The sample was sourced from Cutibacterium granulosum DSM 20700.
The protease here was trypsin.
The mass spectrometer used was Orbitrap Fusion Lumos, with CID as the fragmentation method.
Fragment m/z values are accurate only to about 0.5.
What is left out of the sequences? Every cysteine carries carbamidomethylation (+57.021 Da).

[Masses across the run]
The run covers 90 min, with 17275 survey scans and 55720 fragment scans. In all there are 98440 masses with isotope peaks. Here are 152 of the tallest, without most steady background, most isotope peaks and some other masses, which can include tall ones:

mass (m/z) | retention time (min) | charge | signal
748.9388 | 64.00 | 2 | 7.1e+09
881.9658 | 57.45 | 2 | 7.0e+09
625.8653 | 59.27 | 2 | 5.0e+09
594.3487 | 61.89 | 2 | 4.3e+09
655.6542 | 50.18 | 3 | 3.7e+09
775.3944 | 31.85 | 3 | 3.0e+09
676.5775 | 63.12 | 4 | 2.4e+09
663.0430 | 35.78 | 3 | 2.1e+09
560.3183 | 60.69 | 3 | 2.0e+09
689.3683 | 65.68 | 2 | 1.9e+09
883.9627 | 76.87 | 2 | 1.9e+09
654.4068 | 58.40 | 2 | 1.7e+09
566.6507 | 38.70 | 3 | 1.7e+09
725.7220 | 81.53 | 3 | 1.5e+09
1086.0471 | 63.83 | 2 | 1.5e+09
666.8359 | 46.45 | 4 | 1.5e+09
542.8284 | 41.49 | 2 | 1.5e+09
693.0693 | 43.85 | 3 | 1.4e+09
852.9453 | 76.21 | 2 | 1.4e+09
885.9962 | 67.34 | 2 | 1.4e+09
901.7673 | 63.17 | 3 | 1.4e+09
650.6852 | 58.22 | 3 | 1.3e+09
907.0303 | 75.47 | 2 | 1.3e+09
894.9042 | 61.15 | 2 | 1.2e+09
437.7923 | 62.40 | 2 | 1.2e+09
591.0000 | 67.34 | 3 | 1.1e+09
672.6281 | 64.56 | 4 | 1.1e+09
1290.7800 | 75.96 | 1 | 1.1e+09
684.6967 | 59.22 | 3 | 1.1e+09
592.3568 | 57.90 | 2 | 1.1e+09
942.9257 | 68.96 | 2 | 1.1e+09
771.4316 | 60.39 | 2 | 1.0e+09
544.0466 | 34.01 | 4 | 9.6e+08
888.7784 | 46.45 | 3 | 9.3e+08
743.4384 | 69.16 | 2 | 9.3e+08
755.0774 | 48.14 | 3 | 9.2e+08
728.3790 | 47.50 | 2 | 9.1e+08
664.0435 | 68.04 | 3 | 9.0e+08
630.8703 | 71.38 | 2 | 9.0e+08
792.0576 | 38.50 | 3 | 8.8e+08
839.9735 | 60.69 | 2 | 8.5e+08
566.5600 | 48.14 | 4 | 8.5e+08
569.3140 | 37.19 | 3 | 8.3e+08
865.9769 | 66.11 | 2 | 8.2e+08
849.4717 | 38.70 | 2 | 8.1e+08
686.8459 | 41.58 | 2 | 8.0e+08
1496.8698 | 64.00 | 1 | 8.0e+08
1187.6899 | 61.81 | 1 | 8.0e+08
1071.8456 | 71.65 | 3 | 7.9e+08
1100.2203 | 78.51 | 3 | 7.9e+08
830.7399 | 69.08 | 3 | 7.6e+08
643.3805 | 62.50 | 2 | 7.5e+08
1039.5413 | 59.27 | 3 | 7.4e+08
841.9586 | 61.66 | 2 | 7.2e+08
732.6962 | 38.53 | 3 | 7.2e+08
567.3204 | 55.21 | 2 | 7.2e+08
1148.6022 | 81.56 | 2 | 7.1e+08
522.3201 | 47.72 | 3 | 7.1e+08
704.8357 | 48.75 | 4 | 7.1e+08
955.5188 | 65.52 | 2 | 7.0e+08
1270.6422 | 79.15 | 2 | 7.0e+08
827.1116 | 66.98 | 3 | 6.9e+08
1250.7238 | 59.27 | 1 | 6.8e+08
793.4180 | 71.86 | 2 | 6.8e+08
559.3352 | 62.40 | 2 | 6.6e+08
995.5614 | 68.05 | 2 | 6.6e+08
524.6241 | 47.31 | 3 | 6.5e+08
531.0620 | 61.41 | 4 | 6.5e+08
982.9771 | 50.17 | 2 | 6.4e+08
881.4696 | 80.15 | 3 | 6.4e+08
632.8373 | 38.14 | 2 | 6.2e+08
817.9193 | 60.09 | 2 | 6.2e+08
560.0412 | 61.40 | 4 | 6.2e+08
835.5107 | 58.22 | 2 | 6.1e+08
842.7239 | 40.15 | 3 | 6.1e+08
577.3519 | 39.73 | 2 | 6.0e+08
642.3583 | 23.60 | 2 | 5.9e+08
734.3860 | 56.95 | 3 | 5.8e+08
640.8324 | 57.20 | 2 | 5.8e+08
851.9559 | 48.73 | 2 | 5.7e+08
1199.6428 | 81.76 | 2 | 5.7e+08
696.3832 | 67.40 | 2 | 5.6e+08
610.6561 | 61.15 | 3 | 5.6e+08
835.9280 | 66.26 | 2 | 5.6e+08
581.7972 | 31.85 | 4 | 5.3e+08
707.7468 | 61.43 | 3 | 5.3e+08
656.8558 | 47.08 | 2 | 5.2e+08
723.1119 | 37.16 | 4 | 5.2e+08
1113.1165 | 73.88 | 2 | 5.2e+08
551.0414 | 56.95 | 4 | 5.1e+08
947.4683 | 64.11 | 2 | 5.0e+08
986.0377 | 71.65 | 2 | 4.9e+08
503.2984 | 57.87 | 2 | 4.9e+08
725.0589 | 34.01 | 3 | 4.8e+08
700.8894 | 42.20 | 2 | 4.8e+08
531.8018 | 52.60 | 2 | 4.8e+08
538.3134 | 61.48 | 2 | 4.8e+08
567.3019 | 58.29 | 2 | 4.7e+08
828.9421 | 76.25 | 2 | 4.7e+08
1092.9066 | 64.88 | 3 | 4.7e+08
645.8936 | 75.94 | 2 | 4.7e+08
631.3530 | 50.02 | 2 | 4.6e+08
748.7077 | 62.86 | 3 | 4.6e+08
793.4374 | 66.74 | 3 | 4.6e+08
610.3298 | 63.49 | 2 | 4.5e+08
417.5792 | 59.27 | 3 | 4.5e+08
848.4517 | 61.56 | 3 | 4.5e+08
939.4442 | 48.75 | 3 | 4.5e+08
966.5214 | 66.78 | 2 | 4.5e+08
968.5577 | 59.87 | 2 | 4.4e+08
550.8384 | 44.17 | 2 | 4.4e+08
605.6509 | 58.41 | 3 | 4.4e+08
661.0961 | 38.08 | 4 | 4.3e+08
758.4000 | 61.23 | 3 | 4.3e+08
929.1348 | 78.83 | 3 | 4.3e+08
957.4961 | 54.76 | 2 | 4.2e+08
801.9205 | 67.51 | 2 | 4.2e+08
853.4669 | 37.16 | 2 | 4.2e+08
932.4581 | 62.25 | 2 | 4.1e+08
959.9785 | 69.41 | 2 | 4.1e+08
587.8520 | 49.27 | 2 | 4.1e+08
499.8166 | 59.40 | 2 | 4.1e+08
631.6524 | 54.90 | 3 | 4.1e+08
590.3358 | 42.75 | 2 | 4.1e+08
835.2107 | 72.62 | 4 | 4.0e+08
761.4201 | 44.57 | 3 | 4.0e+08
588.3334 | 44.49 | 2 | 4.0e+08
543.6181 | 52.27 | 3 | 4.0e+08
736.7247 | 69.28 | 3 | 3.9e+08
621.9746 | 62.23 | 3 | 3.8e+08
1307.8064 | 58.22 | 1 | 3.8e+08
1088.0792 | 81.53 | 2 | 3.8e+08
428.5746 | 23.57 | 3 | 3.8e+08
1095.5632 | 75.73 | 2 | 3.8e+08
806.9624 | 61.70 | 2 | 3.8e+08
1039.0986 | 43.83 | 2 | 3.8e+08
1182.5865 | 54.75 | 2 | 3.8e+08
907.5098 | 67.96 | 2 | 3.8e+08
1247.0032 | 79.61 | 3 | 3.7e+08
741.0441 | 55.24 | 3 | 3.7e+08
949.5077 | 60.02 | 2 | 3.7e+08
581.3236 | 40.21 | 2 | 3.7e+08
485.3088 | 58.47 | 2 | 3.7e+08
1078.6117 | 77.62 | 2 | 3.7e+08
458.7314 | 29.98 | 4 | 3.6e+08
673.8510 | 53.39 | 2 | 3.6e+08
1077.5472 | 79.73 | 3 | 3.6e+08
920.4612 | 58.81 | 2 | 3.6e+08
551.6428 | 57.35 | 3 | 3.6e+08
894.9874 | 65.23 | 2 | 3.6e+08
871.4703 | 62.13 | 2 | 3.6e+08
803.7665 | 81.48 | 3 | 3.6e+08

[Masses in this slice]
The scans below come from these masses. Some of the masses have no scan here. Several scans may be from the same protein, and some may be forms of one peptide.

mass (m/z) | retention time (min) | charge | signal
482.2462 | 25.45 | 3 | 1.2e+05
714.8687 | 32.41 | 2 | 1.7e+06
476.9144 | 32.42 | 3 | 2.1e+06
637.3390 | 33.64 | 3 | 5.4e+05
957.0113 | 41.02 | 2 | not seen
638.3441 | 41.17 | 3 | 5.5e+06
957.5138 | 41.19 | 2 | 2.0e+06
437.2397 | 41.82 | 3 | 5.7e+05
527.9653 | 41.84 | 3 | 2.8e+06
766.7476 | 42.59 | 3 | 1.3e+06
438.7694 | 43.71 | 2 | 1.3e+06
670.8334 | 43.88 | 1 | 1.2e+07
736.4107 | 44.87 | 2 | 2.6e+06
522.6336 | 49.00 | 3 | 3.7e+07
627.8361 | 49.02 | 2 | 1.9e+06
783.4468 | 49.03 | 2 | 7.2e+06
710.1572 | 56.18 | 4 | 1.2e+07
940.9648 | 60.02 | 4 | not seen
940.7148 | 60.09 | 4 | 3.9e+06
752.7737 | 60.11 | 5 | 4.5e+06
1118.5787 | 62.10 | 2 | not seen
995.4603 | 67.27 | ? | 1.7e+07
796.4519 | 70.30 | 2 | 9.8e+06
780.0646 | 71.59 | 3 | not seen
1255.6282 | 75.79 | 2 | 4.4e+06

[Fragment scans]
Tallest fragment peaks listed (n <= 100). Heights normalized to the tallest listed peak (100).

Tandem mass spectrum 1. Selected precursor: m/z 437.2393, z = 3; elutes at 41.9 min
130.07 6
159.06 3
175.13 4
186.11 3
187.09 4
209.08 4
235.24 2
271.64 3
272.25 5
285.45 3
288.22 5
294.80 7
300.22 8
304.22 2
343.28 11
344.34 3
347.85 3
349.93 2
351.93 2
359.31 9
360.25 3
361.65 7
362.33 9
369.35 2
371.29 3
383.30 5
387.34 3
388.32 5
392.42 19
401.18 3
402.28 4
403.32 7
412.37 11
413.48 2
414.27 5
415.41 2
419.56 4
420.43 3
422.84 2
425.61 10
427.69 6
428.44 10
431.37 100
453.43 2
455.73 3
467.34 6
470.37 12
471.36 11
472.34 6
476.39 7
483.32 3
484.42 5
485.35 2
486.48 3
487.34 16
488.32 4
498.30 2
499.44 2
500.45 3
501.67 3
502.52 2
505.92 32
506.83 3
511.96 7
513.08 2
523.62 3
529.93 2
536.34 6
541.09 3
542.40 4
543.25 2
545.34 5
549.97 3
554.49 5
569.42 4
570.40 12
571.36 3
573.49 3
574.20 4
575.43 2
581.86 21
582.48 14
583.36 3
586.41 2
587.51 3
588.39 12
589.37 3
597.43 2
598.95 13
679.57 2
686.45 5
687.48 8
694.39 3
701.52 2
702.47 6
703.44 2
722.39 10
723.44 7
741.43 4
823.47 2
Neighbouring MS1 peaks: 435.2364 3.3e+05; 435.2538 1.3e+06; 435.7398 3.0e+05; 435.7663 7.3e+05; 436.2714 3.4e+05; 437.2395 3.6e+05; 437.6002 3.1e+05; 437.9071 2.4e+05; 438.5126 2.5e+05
Annotation: y1 175.13 | y2 288.22 | y3 359.31 | y4 487.34 | y5 588.39 | b2 209.08 | b5 536.34 | b6 722.39 | b7 823.47 | b7 2+ 412.37 | y4-NH3 470.37 | y5-H2O 570.40 | y7-H2O 2+ 428.44 | prec-H2O 3+ 431.37 | immonium W 159.06 | y3 iso1 360.25 | y4 iso1 488.32 | y5-H2O iso1 571.36 | y5 iso1 589.37
Candidate peptides:
1) AHLDVWTQAIR, firm, 99%

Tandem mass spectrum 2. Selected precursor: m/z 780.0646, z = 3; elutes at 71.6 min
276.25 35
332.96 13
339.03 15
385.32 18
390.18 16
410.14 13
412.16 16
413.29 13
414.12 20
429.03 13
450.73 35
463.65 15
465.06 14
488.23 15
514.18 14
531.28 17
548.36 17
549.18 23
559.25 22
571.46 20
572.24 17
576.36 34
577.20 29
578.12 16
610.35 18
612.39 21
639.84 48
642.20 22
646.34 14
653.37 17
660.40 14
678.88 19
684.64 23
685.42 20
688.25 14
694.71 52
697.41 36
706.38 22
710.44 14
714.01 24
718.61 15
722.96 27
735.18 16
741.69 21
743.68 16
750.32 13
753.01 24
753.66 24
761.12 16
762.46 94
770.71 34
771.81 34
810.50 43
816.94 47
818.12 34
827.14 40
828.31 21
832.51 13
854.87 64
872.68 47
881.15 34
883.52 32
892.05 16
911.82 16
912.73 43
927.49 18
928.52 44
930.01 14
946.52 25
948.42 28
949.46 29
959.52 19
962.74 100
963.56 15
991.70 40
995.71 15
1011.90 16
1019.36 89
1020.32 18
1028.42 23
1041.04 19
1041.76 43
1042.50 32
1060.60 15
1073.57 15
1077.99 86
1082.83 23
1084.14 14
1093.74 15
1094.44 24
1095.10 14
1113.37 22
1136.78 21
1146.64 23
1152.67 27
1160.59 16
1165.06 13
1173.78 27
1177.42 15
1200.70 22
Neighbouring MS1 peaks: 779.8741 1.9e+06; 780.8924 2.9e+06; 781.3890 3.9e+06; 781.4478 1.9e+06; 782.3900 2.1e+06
Annotation: y14 2+ 761.12 | y16 2+ 854.87 | y19 2+ 991.70 | y20 2+ 1042.50 | y21 2+ 1077.99 | y22 2+ 1113.37 | b6 559.25 | b14 2+ 653.37
Candidate peptides:
1) IAATSDASTIVFAGVHFMAETAK, fair, 65%

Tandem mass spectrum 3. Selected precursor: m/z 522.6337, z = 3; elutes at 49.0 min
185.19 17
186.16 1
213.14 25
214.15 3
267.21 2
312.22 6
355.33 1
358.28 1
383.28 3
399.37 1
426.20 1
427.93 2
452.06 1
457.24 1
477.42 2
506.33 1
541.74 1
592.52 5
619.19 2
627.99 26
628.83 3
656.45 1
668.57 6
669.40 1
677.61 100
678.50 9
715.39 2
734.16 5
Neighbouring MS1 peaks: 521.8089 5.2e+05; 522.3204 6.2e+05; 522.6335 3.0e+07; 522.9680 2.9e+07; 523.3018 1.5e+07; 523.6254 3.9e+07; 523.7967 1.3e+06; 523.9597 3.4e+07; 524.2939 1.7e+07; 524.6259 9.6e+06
Annotation: y10 2+ 592.52 | y11 2+ 627.99 | y12 2+ 677.61 | y13 2+ 734.16 | b2 213.14 | b3 312.22 | b4 383.28 | y12-H2O 2+ 668.57 | a2 185.19
Candidate peptides:
1) VLVATEVGMLHQLR, firm, 99%

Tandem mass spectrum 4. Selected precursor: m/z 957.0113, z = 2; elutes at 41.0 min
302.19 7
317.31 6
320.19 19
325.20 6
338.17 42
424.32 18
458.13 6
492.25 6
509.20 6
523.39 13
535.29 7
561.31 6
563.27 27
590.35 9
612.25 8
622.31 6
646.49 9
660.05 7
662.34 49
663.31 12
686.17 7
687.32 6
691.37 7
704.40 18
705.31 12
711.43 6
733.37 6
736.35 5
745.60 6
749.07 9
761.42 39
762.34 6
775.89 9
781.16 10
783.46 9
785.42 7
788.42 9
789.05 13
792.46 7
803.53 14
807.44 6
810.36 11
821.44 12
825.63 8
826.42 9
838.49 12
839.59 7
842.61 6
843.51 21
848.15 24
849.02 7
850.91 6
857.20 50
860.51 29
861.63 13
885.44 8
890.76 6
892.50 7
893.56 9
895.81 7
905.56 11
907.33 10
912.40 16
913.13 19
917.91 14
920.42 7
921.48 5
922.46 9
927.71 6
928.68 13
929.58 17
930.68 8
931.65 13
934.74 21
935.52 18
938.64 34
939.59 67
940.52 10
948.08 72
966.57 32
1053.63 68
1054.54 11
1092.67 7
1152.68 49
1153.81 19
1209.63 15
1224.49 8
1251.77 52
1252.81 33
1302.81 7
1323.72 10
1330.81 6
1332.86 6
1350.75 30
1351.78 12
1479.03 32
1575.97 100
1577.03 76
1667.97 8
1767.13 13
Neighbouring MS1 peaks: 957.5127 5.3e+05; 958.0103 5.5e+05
Annotation: y3 317.31 | y6 590.35 | y7 704.40 | y8 803.53 | y9 966.57 | y10 1053.63 | y11 1152.68 | y12 1251.77 | y13 1350.75 | y14 2+ 711.43 | y15 1479.03 | y16 1575.97 | y16 2+ 788.42 | y17 2+ 857.20 | b3 338.17 | b5 492.25 | b6 563.27 | b7 662.34 | b8 761.42 | b9 860.51 | b12 1209.63 | b13 1323.72 | b17 1667.97 | y8-H2O 785.42 | y13-H2O 1332.86 | y17-H2O 2+ 848.15 | b3-H2O 320.19 | b9-H2O 842.61 | b10-H2O 929.58 | b11-H2O 1092.67 | a6 535.29 | a8 733.37 | prec-H2O 2+ 948.08 | b7 iso1 663.31 | b8 iso1 762.34 | b9 iso1 861.63 | b10-H2O iso1 930.68 | y10 iso1 1054.54 | y11 iso1 1153.81 | y12 iso1 1252.81 | y13 iso1 1351.78 | y16 iso1 1577.03
Candidate peptides:
1) AEHPGAVVVSYVNTTAAVK, firm, 99%

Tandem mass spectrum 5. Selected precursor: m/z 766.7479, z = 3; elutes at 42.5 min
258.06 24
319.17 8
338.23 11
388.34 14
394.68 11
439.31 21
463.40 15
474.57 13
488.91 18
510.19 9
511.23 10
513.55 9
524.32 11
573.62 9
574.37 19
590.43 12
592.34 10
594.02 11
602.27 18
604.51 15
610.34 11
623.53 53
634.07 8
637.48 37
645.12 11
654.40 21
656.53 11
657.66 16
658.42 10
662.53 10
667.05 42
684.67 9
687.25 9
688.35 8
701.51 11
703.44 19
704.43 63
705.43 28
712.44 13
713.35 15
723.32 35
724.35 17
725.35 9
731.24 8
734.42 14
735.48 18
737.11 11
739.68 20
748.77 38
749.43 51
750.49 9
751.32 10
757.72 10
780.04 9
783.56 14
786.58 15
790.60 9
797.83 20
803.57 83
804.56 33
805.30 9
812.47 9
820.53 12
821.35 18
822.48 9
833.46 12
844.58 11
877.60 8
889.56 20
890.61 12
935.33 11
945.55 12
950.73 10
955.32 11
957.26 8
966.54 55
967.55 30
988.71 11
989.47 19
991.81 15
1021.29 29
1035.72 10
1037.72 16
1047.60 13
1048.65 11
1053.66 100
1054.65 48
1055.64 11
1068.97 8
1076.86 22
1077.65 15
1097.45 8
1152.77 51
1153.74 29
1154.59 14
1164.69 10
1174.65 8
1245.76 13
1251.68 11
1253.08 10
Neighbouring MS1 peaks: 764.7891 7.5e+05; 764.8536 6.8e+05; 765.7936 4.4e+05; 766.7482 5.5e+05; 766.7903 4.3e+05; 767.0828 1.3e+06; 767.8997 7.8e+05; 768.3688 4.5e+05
Relative to scan 4, this peptide measures about 385.21 Da heavier. Recurring here: that scan's y6, y7, y8, y9, y10, y11 and y12. Shifted by that mass: scan 4's b3 to 723.32 (b6 here), b5 to 877.60 (b8 here), b7 to 1047.60 (b10 here), b9 to 1245.76 (b12 here).
Annotation: y4 388.34 | y6 590.43 | y7 704.43 | y8 803.57 | y9 966.54 | y10 1053.66 | y11 1152.77 | y12 1251.68 | y19 2+ 957.26 | y20 2+ 1021.29 | b2 258.06 | b6 723.32 | b7 820.53 | b8 877.60 | b10 1047.60 | b10 2+ 524.32 | b12 1245.76 | b12 2+ 623.53 | b13 2+ 667.05 | b14 2+ 748.77 | b19 2+ 991.81 | b21 2+ 1076.86 | y7 iso1 705.43 | b6 iso1 724.35 | y8 iso1 804.56 | y9 iso1 967.55 | y10 iso1 1054.65 | y11 iso1 1153.74
Candidate peptides:
1) AWKAEHPGAVVVSYVNTTAAVK, firm, 99%

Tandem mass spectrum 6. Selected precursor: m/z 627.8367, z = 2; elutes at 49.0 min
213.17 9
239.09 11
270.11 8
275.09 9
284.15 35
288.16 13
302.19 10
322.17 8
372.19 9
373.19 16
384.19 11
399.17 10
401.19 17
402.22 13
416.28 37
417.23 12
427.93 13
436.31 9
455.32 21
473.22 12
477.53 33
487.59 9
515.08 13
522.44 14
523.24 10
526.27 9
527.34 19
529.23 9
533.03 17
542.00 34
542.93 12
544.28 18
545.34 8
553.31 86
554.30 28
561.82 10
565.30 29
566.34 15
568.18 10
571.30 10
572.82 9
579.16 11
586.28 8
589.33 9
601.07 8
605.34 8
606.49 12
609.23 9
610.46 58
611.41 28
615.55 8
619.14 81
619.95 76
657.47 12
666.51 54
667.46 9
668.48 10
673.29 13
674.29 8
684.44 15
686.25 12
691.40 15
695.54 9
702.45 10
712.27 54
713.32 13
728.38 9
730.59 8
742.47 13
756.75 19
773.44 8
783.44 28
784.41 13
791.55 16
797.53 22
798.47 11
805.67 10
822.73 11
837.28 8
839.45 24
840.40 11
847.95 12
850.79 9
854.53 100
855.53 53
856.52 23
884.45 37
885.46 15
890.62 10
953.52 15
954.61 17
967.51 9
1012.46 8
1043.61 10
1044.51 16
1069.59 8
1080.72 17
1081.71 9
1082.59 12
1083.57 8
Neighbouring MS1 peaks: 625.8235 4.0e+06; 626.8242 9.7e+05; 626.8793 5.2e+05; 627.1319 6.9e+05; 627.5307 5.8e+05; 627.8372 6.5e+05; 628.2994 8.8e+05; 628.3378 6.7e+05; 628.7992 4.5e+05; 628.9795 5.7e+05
Annotation: y2 288.16 | y3 416.28 | y4 553.31 | y5 666.51 | y6 797.53 | y7 854.53 | y7 2+ 427.93 | y8 953.52 | y8 2+ 477.53 | y9 1082.59 | y9 2+ 542.00 | b3 302.19 | b4 401.19 | b6 589.33 | b7 702.45 | b8 839.45 | b9 967.51 | y2-H2O 270.11 | b3-H2O 284.15 | b6-H2O 571.30 | prec-H2O 2+ 619.14 | y3 iso1 417.23 | y4 iso1 554.30 | y5 iso1 667.46 | y6 iso1 798.47 | b8 iso1 840.40 | y7 iso1 855.53 | y9 iso1 1083.57
Candidate peptides:
1) ATEVGMLHQLR, firm, 99%

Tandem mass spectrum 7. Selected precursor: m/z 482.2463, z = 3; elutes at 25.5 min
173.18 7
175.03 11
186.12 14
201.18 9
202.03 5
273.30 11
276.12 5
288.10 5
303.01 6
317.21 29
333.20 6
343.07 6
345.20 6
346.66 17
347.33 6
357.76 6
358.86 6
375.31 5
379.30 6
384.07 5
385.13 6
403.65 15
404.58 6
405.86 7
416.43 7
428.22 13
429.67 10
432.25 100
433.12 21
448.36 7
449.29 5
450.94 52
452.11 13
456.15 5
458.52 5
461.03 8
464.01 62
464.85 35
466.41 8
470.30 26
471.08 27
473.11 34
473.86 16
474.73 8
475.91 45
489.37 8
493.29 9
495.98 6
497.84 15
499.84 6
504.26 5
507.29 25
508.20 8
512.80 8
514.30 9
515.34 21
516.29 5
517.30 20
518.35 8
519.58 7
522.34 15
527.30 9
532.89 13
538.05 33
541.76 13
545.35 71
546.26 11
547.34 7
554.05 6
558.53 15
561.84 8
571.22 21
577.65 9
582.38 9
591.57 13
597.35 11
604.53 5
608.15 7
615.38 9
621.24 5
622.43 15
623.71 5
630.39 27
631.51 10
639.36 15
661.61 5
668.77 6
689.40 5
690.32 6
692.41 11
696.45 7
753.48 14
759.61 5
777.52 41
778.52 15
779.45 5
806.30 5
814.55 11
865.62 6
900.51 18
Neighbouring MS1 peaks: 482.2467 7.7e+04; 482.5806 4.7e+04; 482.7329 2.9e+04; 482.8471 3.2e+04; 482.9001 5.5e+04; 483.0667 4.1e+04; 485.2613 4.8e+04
Annotation: y1 175.03 | y3 317.21 | y4 432.25 | y5 545.35 | y5 2+ 273.30 | y6 692.41 | y6 2+ 346.66 | y7 2+ 375.31 | y8 2+ 403.65 | y10 2+ 497.84 | b6 639.36 | b7 696.45 | b8 753.48 | b9 900.51 | b9 2+ 450.94 | b10 2+ 507.29 | y5-H2O 527.30 | y4 iso1 433.12 | y5 iso1 546.26
Candidate peptides:
1) THVLSTGGM(+15.99)LDAAR, firm, 99%

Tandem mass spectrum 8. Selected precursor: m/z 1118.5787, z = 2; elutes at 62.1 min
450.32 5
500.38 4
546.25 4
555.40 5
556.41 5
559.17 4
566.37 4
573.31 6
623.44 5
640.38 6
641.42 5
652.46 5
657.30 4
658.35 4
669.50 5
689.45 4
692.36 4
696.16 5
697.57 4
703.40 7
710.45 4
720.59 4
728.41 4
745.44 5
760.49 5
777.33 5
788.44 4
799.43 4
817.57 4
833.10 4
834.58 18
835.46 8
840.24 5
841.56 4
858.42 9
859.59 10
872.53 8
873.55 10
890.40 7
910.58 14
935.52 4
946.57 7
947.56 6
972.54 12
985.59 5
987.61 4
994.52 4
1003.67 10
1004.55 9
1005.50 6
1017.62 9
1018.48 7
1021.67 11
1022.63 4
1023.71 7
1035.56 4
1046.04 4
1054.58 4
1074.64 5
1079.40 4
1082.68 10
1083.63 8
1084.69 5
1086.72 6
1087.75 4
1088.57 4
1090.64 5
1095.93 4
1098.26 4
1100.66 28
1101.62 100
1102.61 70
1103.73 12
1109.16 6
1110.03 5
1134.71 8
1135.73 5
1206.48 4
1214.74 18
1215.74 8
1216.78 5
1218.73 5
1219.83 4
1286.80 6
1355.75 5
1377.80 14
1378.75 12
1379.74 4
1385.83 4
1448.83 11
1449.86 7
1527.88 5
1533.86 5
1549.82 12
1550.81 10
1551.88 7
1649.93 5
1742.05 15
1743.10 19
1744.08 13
Annotation: none made
Candidate peptides: not identified

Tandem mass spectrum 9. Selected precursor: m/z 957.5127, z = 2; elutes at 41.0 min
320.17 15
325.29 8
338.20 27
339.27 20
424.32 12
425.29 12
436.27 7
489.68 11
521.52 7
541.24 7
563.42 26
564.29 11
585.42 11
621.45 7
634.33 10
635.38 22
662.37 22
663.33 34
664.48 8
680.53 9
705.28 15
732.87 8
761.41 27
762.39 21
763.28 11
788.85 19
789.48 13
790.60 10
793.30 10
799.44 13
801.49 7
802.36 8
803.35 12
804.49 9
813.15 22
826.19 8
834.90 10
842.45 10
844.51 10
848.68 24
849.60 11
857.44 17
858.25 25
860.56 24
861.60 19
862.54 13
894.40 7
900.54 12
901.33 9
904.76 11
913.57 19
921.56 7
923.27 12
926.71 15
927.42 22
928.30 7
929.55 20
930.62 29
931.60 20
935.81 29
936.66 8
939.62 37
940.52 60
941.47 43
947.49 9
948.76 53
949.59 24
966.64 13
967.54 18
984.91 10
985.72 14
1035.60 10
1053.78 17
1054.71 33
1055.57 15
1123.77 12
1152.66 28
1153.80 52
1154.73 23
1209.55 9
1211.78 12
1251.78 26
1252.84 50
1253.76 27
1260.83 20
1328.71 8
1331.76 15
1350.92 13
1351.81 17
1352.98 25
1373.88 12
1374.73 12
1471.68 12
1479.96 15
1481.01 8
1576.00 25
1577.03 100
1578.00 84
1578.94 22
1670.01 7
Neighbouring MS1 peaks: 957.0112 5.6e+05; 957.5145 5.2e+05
Relative to scan 4, this peptide measures about 1.00 Da heavier. Recurring here: scan 4's b3, b6, b7, b8 and b9.
Annotation: y9 967.54 | y10 1054.71 | y11 1153.80 | y12 1252.84 | y13 1351.81 | y15 1479.96 | y16 1577.03 | b3 338.20 | b6 563.42 | b7 662.37 | b8 761.41 | b9 860.56 | b10 947.49 | b13 2+ 663.33 | b10-H2O 929.55 | b17-H2O 2+ 826.19 | prec-H2O 2+ 948.76 | b6 iso1 564.29 | y10 iso1 1055.57 | y11 iso1 1154.73 | y12 iso1 1253.76 | y15 iso1 1481.01 | y16 iso1 1578.00
Candidate peptides:
1) AEHPGAVVVSYVN(+0.98)TTAAVK, fair, 70%
2) AEHPGAVVVSYVNTTAAVK via the M+1 peak, speculative, 20%

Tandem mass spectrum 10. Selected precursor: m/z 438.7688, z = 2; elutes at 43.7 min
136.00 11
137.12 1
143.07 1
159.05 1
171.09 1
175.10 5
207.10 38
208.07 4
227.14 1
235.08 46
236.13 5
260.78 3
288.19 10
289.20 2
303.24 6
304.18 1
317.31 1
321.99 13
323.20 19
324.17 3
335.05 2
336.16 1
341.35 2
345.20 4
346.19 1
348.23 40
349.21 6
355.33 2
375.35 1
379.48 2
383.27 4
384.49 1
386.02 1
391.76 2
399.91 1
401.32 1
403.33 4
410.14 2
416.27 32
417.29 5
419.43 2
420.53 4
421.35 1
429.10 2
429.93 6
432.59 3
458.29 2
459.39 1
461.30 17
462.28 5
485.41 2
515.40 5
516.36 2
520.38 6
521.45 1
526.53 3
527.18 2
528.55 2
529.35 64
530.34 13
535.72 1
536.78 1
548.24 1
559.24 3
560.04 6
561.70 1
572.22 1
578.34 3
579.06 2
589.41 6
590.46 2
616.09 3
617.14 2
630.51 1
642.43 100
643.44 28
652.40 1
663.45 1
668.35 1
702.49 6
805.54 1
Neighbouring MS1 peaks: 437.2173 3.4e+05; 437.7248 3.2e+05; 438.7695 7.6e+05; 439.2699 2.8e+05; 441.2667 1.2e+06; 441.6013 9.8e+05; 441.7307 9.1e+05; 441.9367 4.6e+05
Annotation: y1 175.10 | y2 288.19 | y3 416.27 | y4 529.35 | y5 642.43 | y5 2+ 321.99 | y6 2+ 403.33 | b2 235.08 | b3 348.23 | b4 461.30 | b5 589.41 | b6 702.49 | a2 207.10 | prec-H2O 2+ 429.93 | immonium Y 136.00 | y3 iso1 417.29 | b4 iso1 462.28 | y4 iso1 530.34 | b5 iso1 590.46 | y5 iso1 643.44
Candidate peptides:
1) AYLIQLR, firm, 99%

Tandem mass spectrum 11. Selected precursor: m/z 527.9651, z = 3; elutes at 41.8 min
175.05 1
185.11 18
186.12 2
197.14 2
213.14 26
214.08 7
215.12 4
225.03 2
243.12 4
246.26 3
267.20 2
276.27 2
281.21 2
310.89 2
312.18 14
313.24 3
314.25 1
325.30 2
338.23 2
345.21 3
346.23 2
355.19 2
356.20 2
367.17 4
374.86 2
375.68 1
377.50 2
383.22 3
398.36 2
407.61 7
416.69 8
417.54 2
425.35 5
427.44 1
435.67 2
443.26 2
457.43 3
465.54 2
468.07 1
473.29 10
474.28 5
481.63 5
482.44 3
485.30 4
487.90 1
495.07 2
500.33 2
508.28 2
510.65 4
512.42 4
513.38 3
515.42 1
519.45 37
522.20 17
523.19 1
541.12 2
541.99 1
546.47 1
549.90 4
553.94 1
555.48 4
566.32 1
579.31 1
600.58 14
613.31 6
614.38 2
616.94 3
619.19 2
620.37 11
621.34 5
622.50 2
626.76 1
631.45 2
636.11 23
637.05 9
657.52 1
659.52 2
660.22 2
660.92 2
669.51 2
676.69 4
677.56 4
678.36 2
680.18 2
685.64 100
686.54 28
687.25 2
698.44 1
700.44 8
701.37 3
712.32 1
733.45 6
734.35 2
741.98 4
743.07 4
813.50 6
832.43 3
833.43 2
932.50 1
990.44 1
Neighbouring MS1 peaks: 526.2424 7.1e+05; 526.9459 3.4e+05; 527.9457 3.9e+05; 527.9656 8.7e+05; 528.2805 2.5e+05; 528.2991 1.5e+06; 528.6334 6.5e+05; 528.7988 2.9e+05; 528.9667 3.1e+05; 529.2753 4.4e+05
Compared with scan 3, the neutral mass is about 15.99 Da heavier. Shared peaks include scan 3's b2, b3 and b4. Moved by the same mass, divided by the ion's charge: scan 3's y10 2+ to 600.58, y11 2+ to 636.11, y12 2+ to 685.64, y13 2+ to 741.98.
Annotation: y6 813.50 | y7 2+ 435.67 | y8 2+ 485.30 | y9 2+ 549.90 | y10 2+ 600.58 | y11 2+ 636.11 | y12 2+ 685.64 | y13 2+ 741.98 | b2 213.14 | b3 312.18 | b4 383.22 | b6 613.31 | a2 185.11 | prec-H2O 3+ 522.20 | b6 iso1 614.38
Candidate peptides:
1) VLVATEVGM(+15.99)LHQLR, firm, 99%

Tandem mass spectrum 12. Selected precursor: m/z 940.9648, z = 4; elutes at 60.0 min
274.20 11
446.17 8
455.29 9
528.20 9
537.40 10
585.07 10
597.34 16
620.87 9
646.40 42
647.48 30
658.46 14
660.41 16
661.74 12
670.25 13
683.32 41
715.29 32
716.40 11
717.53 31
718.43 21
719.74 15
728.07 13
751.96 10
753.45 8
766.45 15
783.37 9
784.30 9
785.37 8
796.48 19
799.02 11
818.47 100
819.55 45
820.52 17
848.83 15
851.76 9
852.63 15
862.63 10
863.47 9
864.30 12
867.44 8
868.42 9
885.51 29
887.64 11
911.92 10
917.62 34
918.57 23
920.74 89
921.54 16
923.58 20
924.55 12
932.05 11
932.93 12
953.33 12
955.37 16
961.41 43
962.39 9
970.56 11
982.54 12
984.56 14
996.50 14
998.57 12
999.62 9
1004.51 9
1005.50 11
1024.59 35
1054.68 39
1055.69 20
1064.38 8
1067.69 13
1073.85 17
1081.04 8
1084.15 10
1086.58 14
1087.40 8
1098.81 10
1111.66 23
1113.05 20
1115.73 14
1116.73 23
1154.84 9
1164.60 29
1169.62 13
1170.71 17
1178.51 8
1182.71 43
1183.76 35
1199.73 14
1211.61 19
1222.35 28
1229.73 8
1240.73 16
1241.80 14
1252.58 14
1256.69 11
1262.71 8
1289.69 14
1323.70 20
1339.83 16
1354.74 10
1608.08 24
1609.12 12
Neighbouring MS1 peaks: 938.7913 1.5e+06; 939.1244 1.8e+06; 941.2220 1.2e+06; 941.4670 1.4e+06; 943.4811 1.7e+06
Annotation: y6 646.40 | y8 818.47 | y9 917.62 | y10 1054.68 | y11 1169.62 | y12 1240.73 | y12 2+ 620.87 | y13 1339.83 | y14 2+ 728.07 | y18 2+ 961.41 | b6 715.29 | b8 885.51 | b9 998.57 | b10 1111.66 | b11 1182.71 | b12 2+ 660.41 | b13 2+ 717.53 | b14 2+ 799.02 | b16 2+ 920.74 | b4-NH3 455.29 | b8-H2O 867.44 | b8-NH3 868.42 | a9 970.56 | y21 2+ or b11-H2O 1164.60 | b21 2+ or y33 3+ 1211.61 | b6 iso1 716.40 | y8 iso1 819.55 | y9 iso1 918.57 | b9 iso1 999.62 | y10 iso1 1055.69 | b11 iso1 1183.76 | y12 iso1 1241.80
Candidate peptides:
1) EADRQDAVILAHNYQDPQIQ(+0.98)DVADHVGDSLALSR, speculative, 35%
2) EADRQDAVILAHNYQDPQIQDVADHVGDSLALSR via the M+1 peak, speculative, 25%
3) EADRQDAVILAHNYQ(+0.98)DPQIQDVADHVGDSLALSR, speculative, 15%
4) EADRQDAVILAHNYQDPQ(+0.98)IQDVADHVGDSLALSR, speculative, 15%

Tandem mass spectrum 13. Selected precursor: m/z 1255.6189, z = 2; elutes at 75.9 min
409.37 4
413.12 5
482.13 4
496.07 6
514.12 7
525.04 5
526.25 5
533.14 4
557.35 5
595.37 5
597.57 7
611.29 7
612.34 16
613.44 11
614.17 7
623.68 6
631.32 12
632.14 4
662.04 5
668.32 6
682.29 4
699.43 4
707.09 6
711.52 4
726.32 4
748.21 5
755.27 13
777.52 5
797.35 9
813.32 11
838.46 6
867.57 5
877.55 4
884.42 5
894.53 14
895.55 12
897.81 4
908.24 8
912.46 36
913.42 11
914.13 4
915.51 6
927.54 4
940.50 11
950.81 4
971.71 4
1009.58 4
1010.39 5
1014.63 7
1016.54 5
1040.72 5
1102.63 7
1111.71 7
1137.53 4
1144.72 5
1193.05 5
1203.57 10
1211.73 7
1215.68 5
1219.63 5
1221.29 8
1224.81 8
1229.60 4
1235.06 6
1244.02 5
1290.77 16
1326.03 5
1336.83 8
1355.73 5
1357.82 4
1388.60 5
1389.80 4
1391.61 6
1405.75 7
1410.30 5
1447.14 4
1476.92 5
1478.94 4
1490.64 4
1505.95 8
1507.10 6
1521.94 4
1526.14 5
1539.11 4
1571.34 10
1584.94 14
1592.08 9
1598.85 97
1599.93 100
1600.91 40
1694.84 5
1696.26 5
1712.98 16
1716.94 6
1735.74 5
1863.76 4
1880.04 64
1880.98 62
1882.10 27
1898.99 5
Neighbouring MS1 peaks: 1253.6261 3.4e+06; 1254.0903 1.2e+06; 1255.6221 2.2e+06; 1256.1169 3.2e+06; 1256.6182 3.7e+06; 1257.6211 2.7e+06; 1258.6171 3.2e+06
Annotation: y6 755.27 | y8 927.54 | y9 1014.63 | y12 1388.60 | y14 1598.85 | y17 1880.04 | y17 2+ 940.50 | b6 631.32 | b9 912.46 | b10 1009.58 | y15-NH3 1694.84 | b5-H2O 514.12 | b9-H2O 894.53 | b12-H2O 1290.77 | b13-H2O 1391.61 | a9 884.42 | b6 iso1 632.14 | b9 iso1 913.42 | y12 iso1 1389.80 | y14 iso1 1599.93 | y17 iso1 1880.98
Candidate peptides:
1) MLATDVPAIPLWTSSTAYGWSDK, good, 90%

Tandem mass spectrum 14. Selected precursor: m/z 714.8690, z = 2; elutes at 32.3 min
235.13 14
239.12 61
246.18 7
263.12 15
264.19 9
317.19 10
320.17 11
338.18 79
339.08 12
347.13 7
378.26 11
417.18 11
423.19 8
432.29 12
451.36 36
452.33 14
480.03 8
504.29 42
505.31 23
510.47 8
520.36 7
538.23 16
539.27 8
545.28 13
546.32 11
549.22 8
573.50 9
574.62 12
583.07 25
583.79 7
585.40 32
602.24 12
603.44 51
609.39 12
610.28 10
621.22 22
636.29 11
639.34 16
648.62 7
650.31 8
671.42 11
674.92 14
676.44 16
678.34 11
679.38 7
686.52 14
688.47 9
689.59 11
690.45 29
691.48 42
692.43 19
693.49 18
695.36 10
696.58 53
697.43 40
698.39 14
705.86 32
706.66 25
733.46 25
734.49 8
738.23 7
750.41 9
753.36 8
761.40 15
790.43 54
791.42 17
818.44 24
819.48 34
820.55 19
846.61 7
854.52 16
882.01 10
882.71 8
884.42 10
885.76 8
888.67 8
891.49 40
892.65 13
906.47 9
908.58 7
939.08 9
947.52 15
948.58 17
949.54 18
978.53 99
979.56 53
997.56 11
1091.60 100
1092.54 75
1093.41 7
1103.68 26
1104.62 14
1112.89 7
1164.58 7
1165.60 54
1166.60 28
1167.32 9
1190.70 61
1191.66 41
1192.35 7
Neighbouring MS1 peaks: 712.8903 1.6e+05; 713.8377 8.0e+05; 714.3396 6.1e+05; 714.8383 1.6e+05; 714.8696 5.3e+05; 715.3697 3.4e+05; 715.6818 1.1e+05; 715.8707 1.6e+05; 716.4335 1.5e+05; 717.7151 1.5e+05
Compared with scan 7, the neutral mass is about 15.99 Da lighter. The peaks in common include that scan's b6, b8, y3, y4 and y5. Shifted by that mass: scan 7's b9 to 884.42, y6 to 676.44.
Annotation: y2 246.18 | y3 317.19 | y4 432.29 | y5 545.28 | y6 676.44 | y7 733.46 | y8 790.43 | y9 891.49 | y10 978.53 | y11 1091.60 | y12 1190.70 | b2 239.12 | b3 338.18 | b4 451.36 | b5 538.23 | b6 639.34 | b8 753.36 | b9 884.42 | b10 997.56 | b3-H2O 320.17 | b5-H2O 520.36 | b7-H2O 678.34 | b12-H2O 1165.60 | a4 423.19 | a5 510.47 | prec-H2O 2+ 705.86 | b4 iso1 452.33 | y7 iso1 734.49 | y8 iso1 791.42 | y9 iso1 892.65 | y10 iso1 979.56 | y11 iso1 1092.54 | b12-H2O iso1 1166.60 | y12 iso1 1191.66
Candidate peptides:
1) THVLSTGGMLDAAR, firm, 99%

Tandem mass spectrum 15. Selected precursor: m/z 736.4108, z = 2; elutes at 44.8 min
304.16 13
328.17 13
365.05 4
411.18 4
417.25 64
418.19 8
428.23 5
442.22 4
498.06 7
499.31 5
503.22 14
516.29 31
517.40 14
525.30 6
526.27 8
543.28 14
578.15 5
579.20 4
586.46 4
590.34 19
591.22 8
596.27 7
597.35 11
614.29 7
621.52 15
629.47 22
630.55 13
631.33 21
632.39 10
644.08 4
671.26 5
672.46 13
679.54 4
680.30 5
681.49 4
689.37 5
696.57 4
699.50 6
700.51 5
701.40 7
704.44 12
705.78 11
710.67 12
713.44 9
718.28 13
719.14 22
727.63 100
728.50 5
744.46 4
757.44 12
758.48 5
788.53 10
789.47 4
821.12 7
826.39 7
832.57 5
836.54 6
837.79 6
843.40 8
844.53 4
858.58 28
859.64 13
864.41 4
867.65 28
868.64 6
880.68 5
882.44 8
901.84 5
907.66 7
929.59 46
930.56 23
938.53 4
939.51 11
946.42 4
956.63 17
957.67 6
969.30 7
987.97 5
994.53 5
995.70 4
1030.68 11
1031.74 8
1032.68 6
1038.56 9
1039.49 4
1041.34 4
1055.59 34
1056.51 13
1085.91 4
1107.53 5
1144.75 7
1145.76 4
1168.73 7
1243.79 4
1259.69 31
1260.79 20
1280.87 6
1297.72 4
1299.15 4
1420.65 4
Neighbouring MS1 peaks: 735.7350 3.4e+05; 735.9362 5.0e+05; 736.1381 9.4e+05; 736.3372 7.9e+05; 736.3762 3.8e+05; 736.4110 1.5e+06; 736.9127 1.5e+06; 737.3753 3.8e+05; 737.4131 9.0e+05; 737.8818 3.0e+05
Annotation: y2 304.16 | y3 417.25 | y4 516.29 | y5 629.47 | y6 757.44 | y7 858.58 | y8 929.59 | y9 1030.68 | y10 1144.75 | y11 1259.69 | b3 328.17 | b4 442.22 | b5 543.28 | b6 614.29 | b8 843.40 | b9 956.63 | b10 1055.59 | b11 1168.73 | b12 1297.72 | y4-NH3 499.31 | y11-H2O 2+ 621.52 | b5-H2O 525.30 | b5-NH3 526.27 | b6-H2O 596.27 | b6-NH3 597.35 | b8-NH3 826.39 | b9-H2O 938.53 | b9-NH3 939.51 | b10-NH3 1038.56 | prec-H2O 2+ 727.63 | y3 iso1 418.19 | y4 iso1 517.40 | y6 iso1 758.48 | b8 iso1 844.53 | y7 iso1 859.64 | y8 iso1 930.56 | b9 iso1 957.67 | y9 iso1 1031.74 | b10-NH3 iso1 1039.49 | b10 iso1 1056.51 | y10 iso1 1145.76 | y11 iso1 1260.79
Candidate peptides:
1) IVDNTATQIVLER, firm, 99%

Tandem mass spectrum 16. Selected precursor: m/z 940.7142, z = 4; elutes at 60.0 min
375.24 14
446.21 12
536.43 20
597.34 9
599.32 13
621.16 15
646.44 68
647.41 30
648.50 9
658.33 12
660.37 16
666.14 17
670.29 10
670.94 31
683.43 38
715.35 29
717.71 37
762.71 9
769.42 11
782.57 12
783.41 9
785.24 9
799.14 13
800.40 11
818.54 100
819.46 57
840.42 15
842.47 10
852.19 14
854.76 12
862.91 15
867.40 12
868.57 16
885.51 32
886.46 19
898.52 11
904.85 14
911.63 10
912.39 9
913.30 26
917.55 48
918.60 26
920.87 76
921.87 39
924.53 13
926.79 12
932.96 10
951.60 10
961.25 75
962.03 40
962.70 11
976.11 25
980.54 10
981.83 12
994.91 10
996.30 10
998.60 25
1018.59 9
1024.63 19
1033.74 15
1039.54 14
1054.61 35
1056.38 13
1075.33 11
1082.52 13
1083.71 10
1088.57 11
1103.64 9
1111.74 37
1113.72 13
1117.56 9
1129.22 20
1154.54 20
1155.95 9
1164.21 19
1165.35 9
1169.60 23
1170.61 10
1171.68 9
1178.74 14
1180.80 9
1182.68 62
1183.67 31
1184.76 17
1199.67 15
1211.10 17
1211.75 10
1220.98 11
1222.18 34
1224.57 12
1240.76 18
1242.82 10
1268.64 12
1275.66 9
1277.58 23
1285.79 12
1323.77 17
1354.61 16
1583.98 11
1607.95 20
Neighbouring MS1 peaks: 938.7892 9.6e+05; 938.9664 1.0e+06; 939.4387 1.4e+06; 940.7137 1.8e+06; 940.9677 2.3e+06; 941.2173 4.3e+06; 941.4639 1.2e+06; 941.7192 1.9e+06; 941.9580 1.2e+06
Annotation: y3 375.24 | y4 446.21 | y6 646.44 | y8 818.54 | y9 917.55 | y10 1054.61 | y11 1169.60 | y12 1240.76 | y18 2+ 961.25 | y19 2+ 1018.59 | y20 2+ 1082.52 | y21 2+ 1164.21 | b6 715.35 | b8 885.51 | b9 998.60 | b10 1111.74 | b11 1182.68 | b12 2+ 660.37 | b13 2+ 717.71 | b14 2+ 799.14 | b8-H2O 867.40 | b9-H2O 980.54 | b21 2+ or y33 3+ 1211.10 | y6 iso1 647.41 | y8 iso1 819.46 | b8 iso1 886.46 | y9 iso1 918.60 | y11 iso1 1170.61 | b11 iso1 1183.67
Candidate peptides:
1) EADRQDAVILAHNYQDPQIQDVADHVGDSLALSR, firm, 99%

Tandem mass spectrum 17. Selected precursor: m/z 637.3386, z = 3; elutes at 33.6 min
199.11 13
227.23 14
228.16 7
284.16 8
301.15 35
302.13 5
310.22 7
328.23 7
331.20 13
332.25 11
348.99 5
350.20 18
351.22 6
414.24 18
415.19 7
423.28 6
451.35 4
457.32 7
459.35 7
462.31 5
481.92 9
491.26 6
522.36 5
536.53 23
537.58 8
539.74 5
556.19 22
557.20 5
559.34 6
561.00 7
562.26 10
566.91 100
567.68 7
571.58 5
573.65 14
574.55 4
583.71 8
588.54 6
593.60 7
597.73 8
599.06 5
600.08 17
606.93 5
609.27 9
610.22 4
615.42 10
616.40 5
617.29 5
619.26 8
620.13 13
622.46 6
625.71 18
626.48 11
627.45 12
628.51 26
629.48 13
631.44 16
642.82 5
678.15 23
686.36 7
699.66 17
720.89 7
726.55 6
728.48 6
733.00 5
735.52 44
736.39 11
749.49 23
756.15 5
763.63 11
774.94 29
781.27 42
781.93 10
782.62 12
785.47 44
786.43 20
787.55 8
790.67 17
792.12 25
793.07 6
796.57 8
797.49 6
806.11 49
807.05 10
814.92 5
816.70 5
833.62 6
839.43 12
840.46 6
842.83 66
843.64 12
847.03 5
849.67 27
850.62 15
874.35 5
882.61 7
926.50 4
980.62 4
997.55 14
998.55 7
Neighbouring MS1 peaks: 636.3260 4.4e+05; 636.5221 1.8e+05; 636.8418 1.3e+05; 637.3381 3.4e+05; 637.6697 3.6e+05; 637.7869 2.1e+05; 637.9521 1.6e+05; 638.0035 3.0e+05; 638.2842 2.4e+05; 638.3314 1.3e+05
Annotation: y3 331.20 | y5 559.34 | y7 785.47 | y8 2+ 457.32 | y10 2+ 536.53 | y13 2+ 699.66 | y14 2+ 781.27 | y15 2+ 849.67 | y15 3+ 566.91 | b3 350.20 | b5 627.45 | b7 839.43 | b8 926.50 | b9 997.55 | b13 2+ 733.00 | b14 2+ 790.67 | b15 2+ 847.03 | b16 2+ 882.61 | b5-H2O 609.27 | prec-H2O 3+ 631.44 | b3 iso1 351.22 | y7 iso1 786.43 | b7 iso1 840.46 | b9 iso1 998.55
Candidate peptides:
1) LVHYNPDSAKPELDIAK, firm, 99%

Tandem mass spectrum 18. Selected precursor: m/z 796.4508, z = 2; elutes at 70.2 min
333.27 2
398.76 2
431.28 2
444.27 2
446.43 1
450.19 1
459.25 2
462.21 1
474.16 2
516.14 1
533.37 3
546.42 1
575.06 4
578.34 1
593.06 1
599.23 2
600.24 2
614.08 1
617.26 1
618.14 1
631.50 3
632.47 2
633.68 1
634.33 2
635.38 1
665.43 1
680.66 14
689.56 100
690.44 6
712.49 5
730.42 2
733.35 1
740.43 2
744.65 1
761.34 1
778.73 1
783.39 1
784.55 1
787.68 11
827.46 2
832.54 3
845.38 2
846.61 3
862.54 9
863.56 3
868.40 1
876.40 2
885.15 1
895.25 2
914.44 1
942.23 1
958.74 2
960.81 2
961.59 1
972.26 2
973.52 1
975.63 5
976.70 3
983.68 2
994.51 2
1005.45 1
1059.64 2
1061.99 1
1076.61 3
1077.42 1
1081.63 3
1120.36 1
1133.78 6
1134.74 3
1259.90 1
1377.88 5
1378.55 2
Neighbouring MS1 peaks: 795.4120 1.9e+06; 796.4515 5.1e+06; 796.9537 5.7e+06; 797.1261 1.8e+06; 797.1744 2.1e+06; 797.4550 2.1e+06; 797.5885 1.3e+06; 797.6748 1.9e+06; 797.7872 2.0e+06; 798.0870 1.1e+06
Annotation: y5 533.37 | y8 862.54 | y9 975.63 | y10 1076.61 | y11 1133.78 | y13 1377.88 | y13 2+ 689.56 | b4 459.25 | y13-H2O 2+ 680.66 | b6-H2O 599.23 | b7-H2O 712.49 | prec-H2O 2+ 787.68 | y8 iso1 863.56 | y9 iso1 976.70 | y10 iso1 1077.42 | y11 iso1 1134.74
Candidate peptides:
1) LTPFGTIDLTSISVK, firm, 99%

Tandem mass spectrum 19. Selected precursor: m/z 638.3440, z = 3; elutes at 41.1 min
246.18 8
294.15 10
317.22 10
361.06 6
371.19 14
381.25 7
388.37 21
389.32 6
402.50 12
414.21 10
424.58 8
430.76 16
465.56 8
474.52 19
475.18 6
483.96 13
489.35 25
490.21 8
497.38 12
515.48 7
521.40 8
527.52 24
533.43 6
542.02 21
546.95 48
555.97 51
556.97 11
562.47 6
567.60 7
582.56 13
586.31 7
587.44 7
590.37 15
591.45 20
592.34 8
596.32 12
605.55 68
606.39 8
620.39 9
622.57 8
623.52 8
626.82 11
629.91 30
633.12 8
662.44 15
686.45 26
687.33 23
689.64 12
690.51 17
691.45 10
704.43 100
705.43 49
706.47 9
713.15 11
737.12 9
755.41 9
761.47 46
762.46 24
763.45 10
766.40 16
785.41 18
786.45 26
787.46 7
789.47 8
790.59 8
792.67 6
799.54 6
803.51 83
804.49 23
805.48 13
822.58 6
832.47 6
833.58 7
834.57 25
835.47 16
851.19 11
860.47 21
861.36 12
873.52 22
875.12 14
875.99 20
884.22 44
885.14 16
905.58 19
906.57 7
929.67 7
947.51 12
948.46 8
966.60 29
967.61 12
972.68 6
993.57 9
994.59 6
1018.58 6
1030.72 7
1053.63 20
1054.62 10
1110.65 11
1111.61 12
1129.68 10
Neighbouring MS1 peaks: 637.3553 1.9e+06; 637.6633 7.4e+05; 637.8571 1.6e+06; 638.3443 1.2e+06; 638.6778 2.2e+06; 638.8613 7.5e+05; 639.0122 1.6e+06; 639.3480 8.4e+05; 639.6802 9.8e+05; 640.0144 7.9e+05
The same neutral mass as scan 4, in a different charge state and at about the same time. The peaks in common include scan 4's b8, b9, y3, y6, y7, y8, y9 and y10.
Annotation: y2 246.18 | y3 317.22 | y4 388.37 | y5 489.35 | y6 590.37 | y7 704.43 | y8 803.51 | y9 966.60 | y9 2+ 483.96 | y10 1053.63 | y10 2+ 527.52 | b8 761.47 | b8 2+ 381.25 | b9 860.47 | b9 2+ 430.76 | b10 947.51 | b10 2+ 474.52 | b11 1110.65 | b11 2+ 555.97 | b12 2+ 605.55 | b14 2+ 713.15 | b17 2+ 834.57 | b18 2+ 884.22 | y7-H2O 686.45 | y8-NH3 786.45 | b11-H2O 2+ 546.95 | b18-H2O 2+ 875.12 | b7 or b13 2+ 662.44 | y4 iso1 389.32 | y5 iso1 490.21 | y7 iso1 705.43 | b8 iso1 762.46 | y8-NH3 iso1 787.46 | y8 iso1 804.49 | b9 iso1 861.36 | b10 iso1 948.46 | y9 iso1 967.61 | y10 iso1 1054.62
Candidate peptides:
1) AEHPGAVVVSYVNTTAAVK, firm, 99%

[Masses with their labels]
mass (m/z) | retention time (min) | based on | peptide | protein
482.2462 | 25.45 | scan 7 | THVLSTGGM(+15.99)LDAAR | Quinolinate synthase (A0A9X5R1C0)
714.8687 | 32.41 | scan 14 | THVLSTGGMLDAAR | Quinolinate synthase (A0A9X5R1C0)
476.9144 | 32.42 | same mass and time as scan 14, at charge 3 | THVLSTGGMLDAAR | Quinolinate synthase (A0A9X5R1C0)
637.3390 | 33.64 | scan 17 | LVHYNPDSAKPELDIAK | Family 5 extracellular solute-binding protein (U1GFC8)
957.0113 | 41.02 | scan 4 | AEHPGAVVVSYVNTTAAVK | Quinolinate synthase (A0A9X5R1C0)
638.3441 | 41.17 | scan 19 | AEHPGAVVVSYVNTTAAVK | Quinolinate synthase (A0A9X5R1C0)
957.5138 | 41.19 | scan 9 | AEHPGAVVVSYVN(+0.98)TTAAVK (uncertain) | Quinolinate synthase (A0A9X5R1C0)
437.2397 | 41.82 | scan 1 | AHLDVWTQAIR | 3'-5' exonuclease (U1F2X6)
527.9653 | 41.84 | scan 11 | VLVATEVGM(+15.99)LHQLR | Quinolinate synthase (A0A9X5R1C0)
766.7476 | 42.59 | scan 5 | AWKAEHPGAVVVSYVNTTAAVK | Quinolinate synthase (A0A9X5R1C0)
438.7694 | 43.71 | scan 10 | AYLIQLR | 3'-5' exonuclease (U1F2X6)
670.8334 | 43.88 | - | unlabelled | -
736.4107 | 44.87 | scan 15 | IVDNTATQIVLER | Family 5 extracellular solute-binding protein (U1GFC8)
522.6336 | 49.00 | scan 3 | VLVATEVGMLHQLR | Quinolinate synthase (A0A9X5R1C0)
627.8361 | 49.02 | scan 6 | ATEVGMLHQLR | Quinolinate synthase (A0A9X5R1C0)
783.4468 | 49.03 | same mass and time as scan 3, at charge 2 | VLVATEVGMLHQLR | Quinolinate synthase (A0A9X5R1C0)
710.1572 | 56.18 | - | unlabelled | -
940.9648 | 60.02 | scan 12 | EADRQDAVILAHNYQDPQIQ(+0.98)DVADHVGDSLALSR (modification uncertain) | Quinolinate synthase (A0A9X5R1C0)
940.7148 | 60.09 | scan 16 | EADRQDAVILAHNYQDPQIQDVADHVGDSLALSR | Quinolinate synthase (A0A9X5R1C0)
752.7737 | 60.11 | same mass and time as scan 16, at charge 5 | EADRQDAVILAHNYQDPQIQDVADHVGDSLALSR | Quinolinate synthase (A0A9X5R1C0)
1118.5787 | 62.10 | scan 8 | unlabelled | -
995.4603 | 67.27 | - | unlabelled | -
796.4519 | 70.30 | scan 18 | LTPFGTIDLTSISVK | Family 5 extracellular solute-binding protein (U1GFC8)
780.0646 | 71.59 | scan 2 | IAATSDASTIVFAGVHFMAETAK (uncertain) | Quinolinate synthase (A0A9X5R1C0), if the peptide is right
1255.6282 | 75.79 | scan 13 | MLATDVPAIPLWTSSTAYGWSDK | Family 5 extracellular solute-binding protein (U1GFC8)

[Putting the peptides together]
- Scans 1 and 10: 2 peptides of 3'-5' exonuclease (H641_01196, U1F2X6). These scans cover residues 67-73 and 310-320 of its 431 residues.
- Scans 3, 4, 5, 6, 7, 9, 11, 12, 14, 16 and 19: 6 peptides of Quinolinate synthase (L860_05395, A0A9X5R1C0). These scans cover residues 10-43, 96-117, 219-232 and 239-252 of its 317 residues. Scan 2 may belong here too.
- Scans 13, 15, 17 and 18: 4 peptides of Family 5 extracellular solute-binding protein (H641_04956, U1GFC8). These scans cover residues 84-100, 235-247, 511-533 and 539-553 of its 553 residues.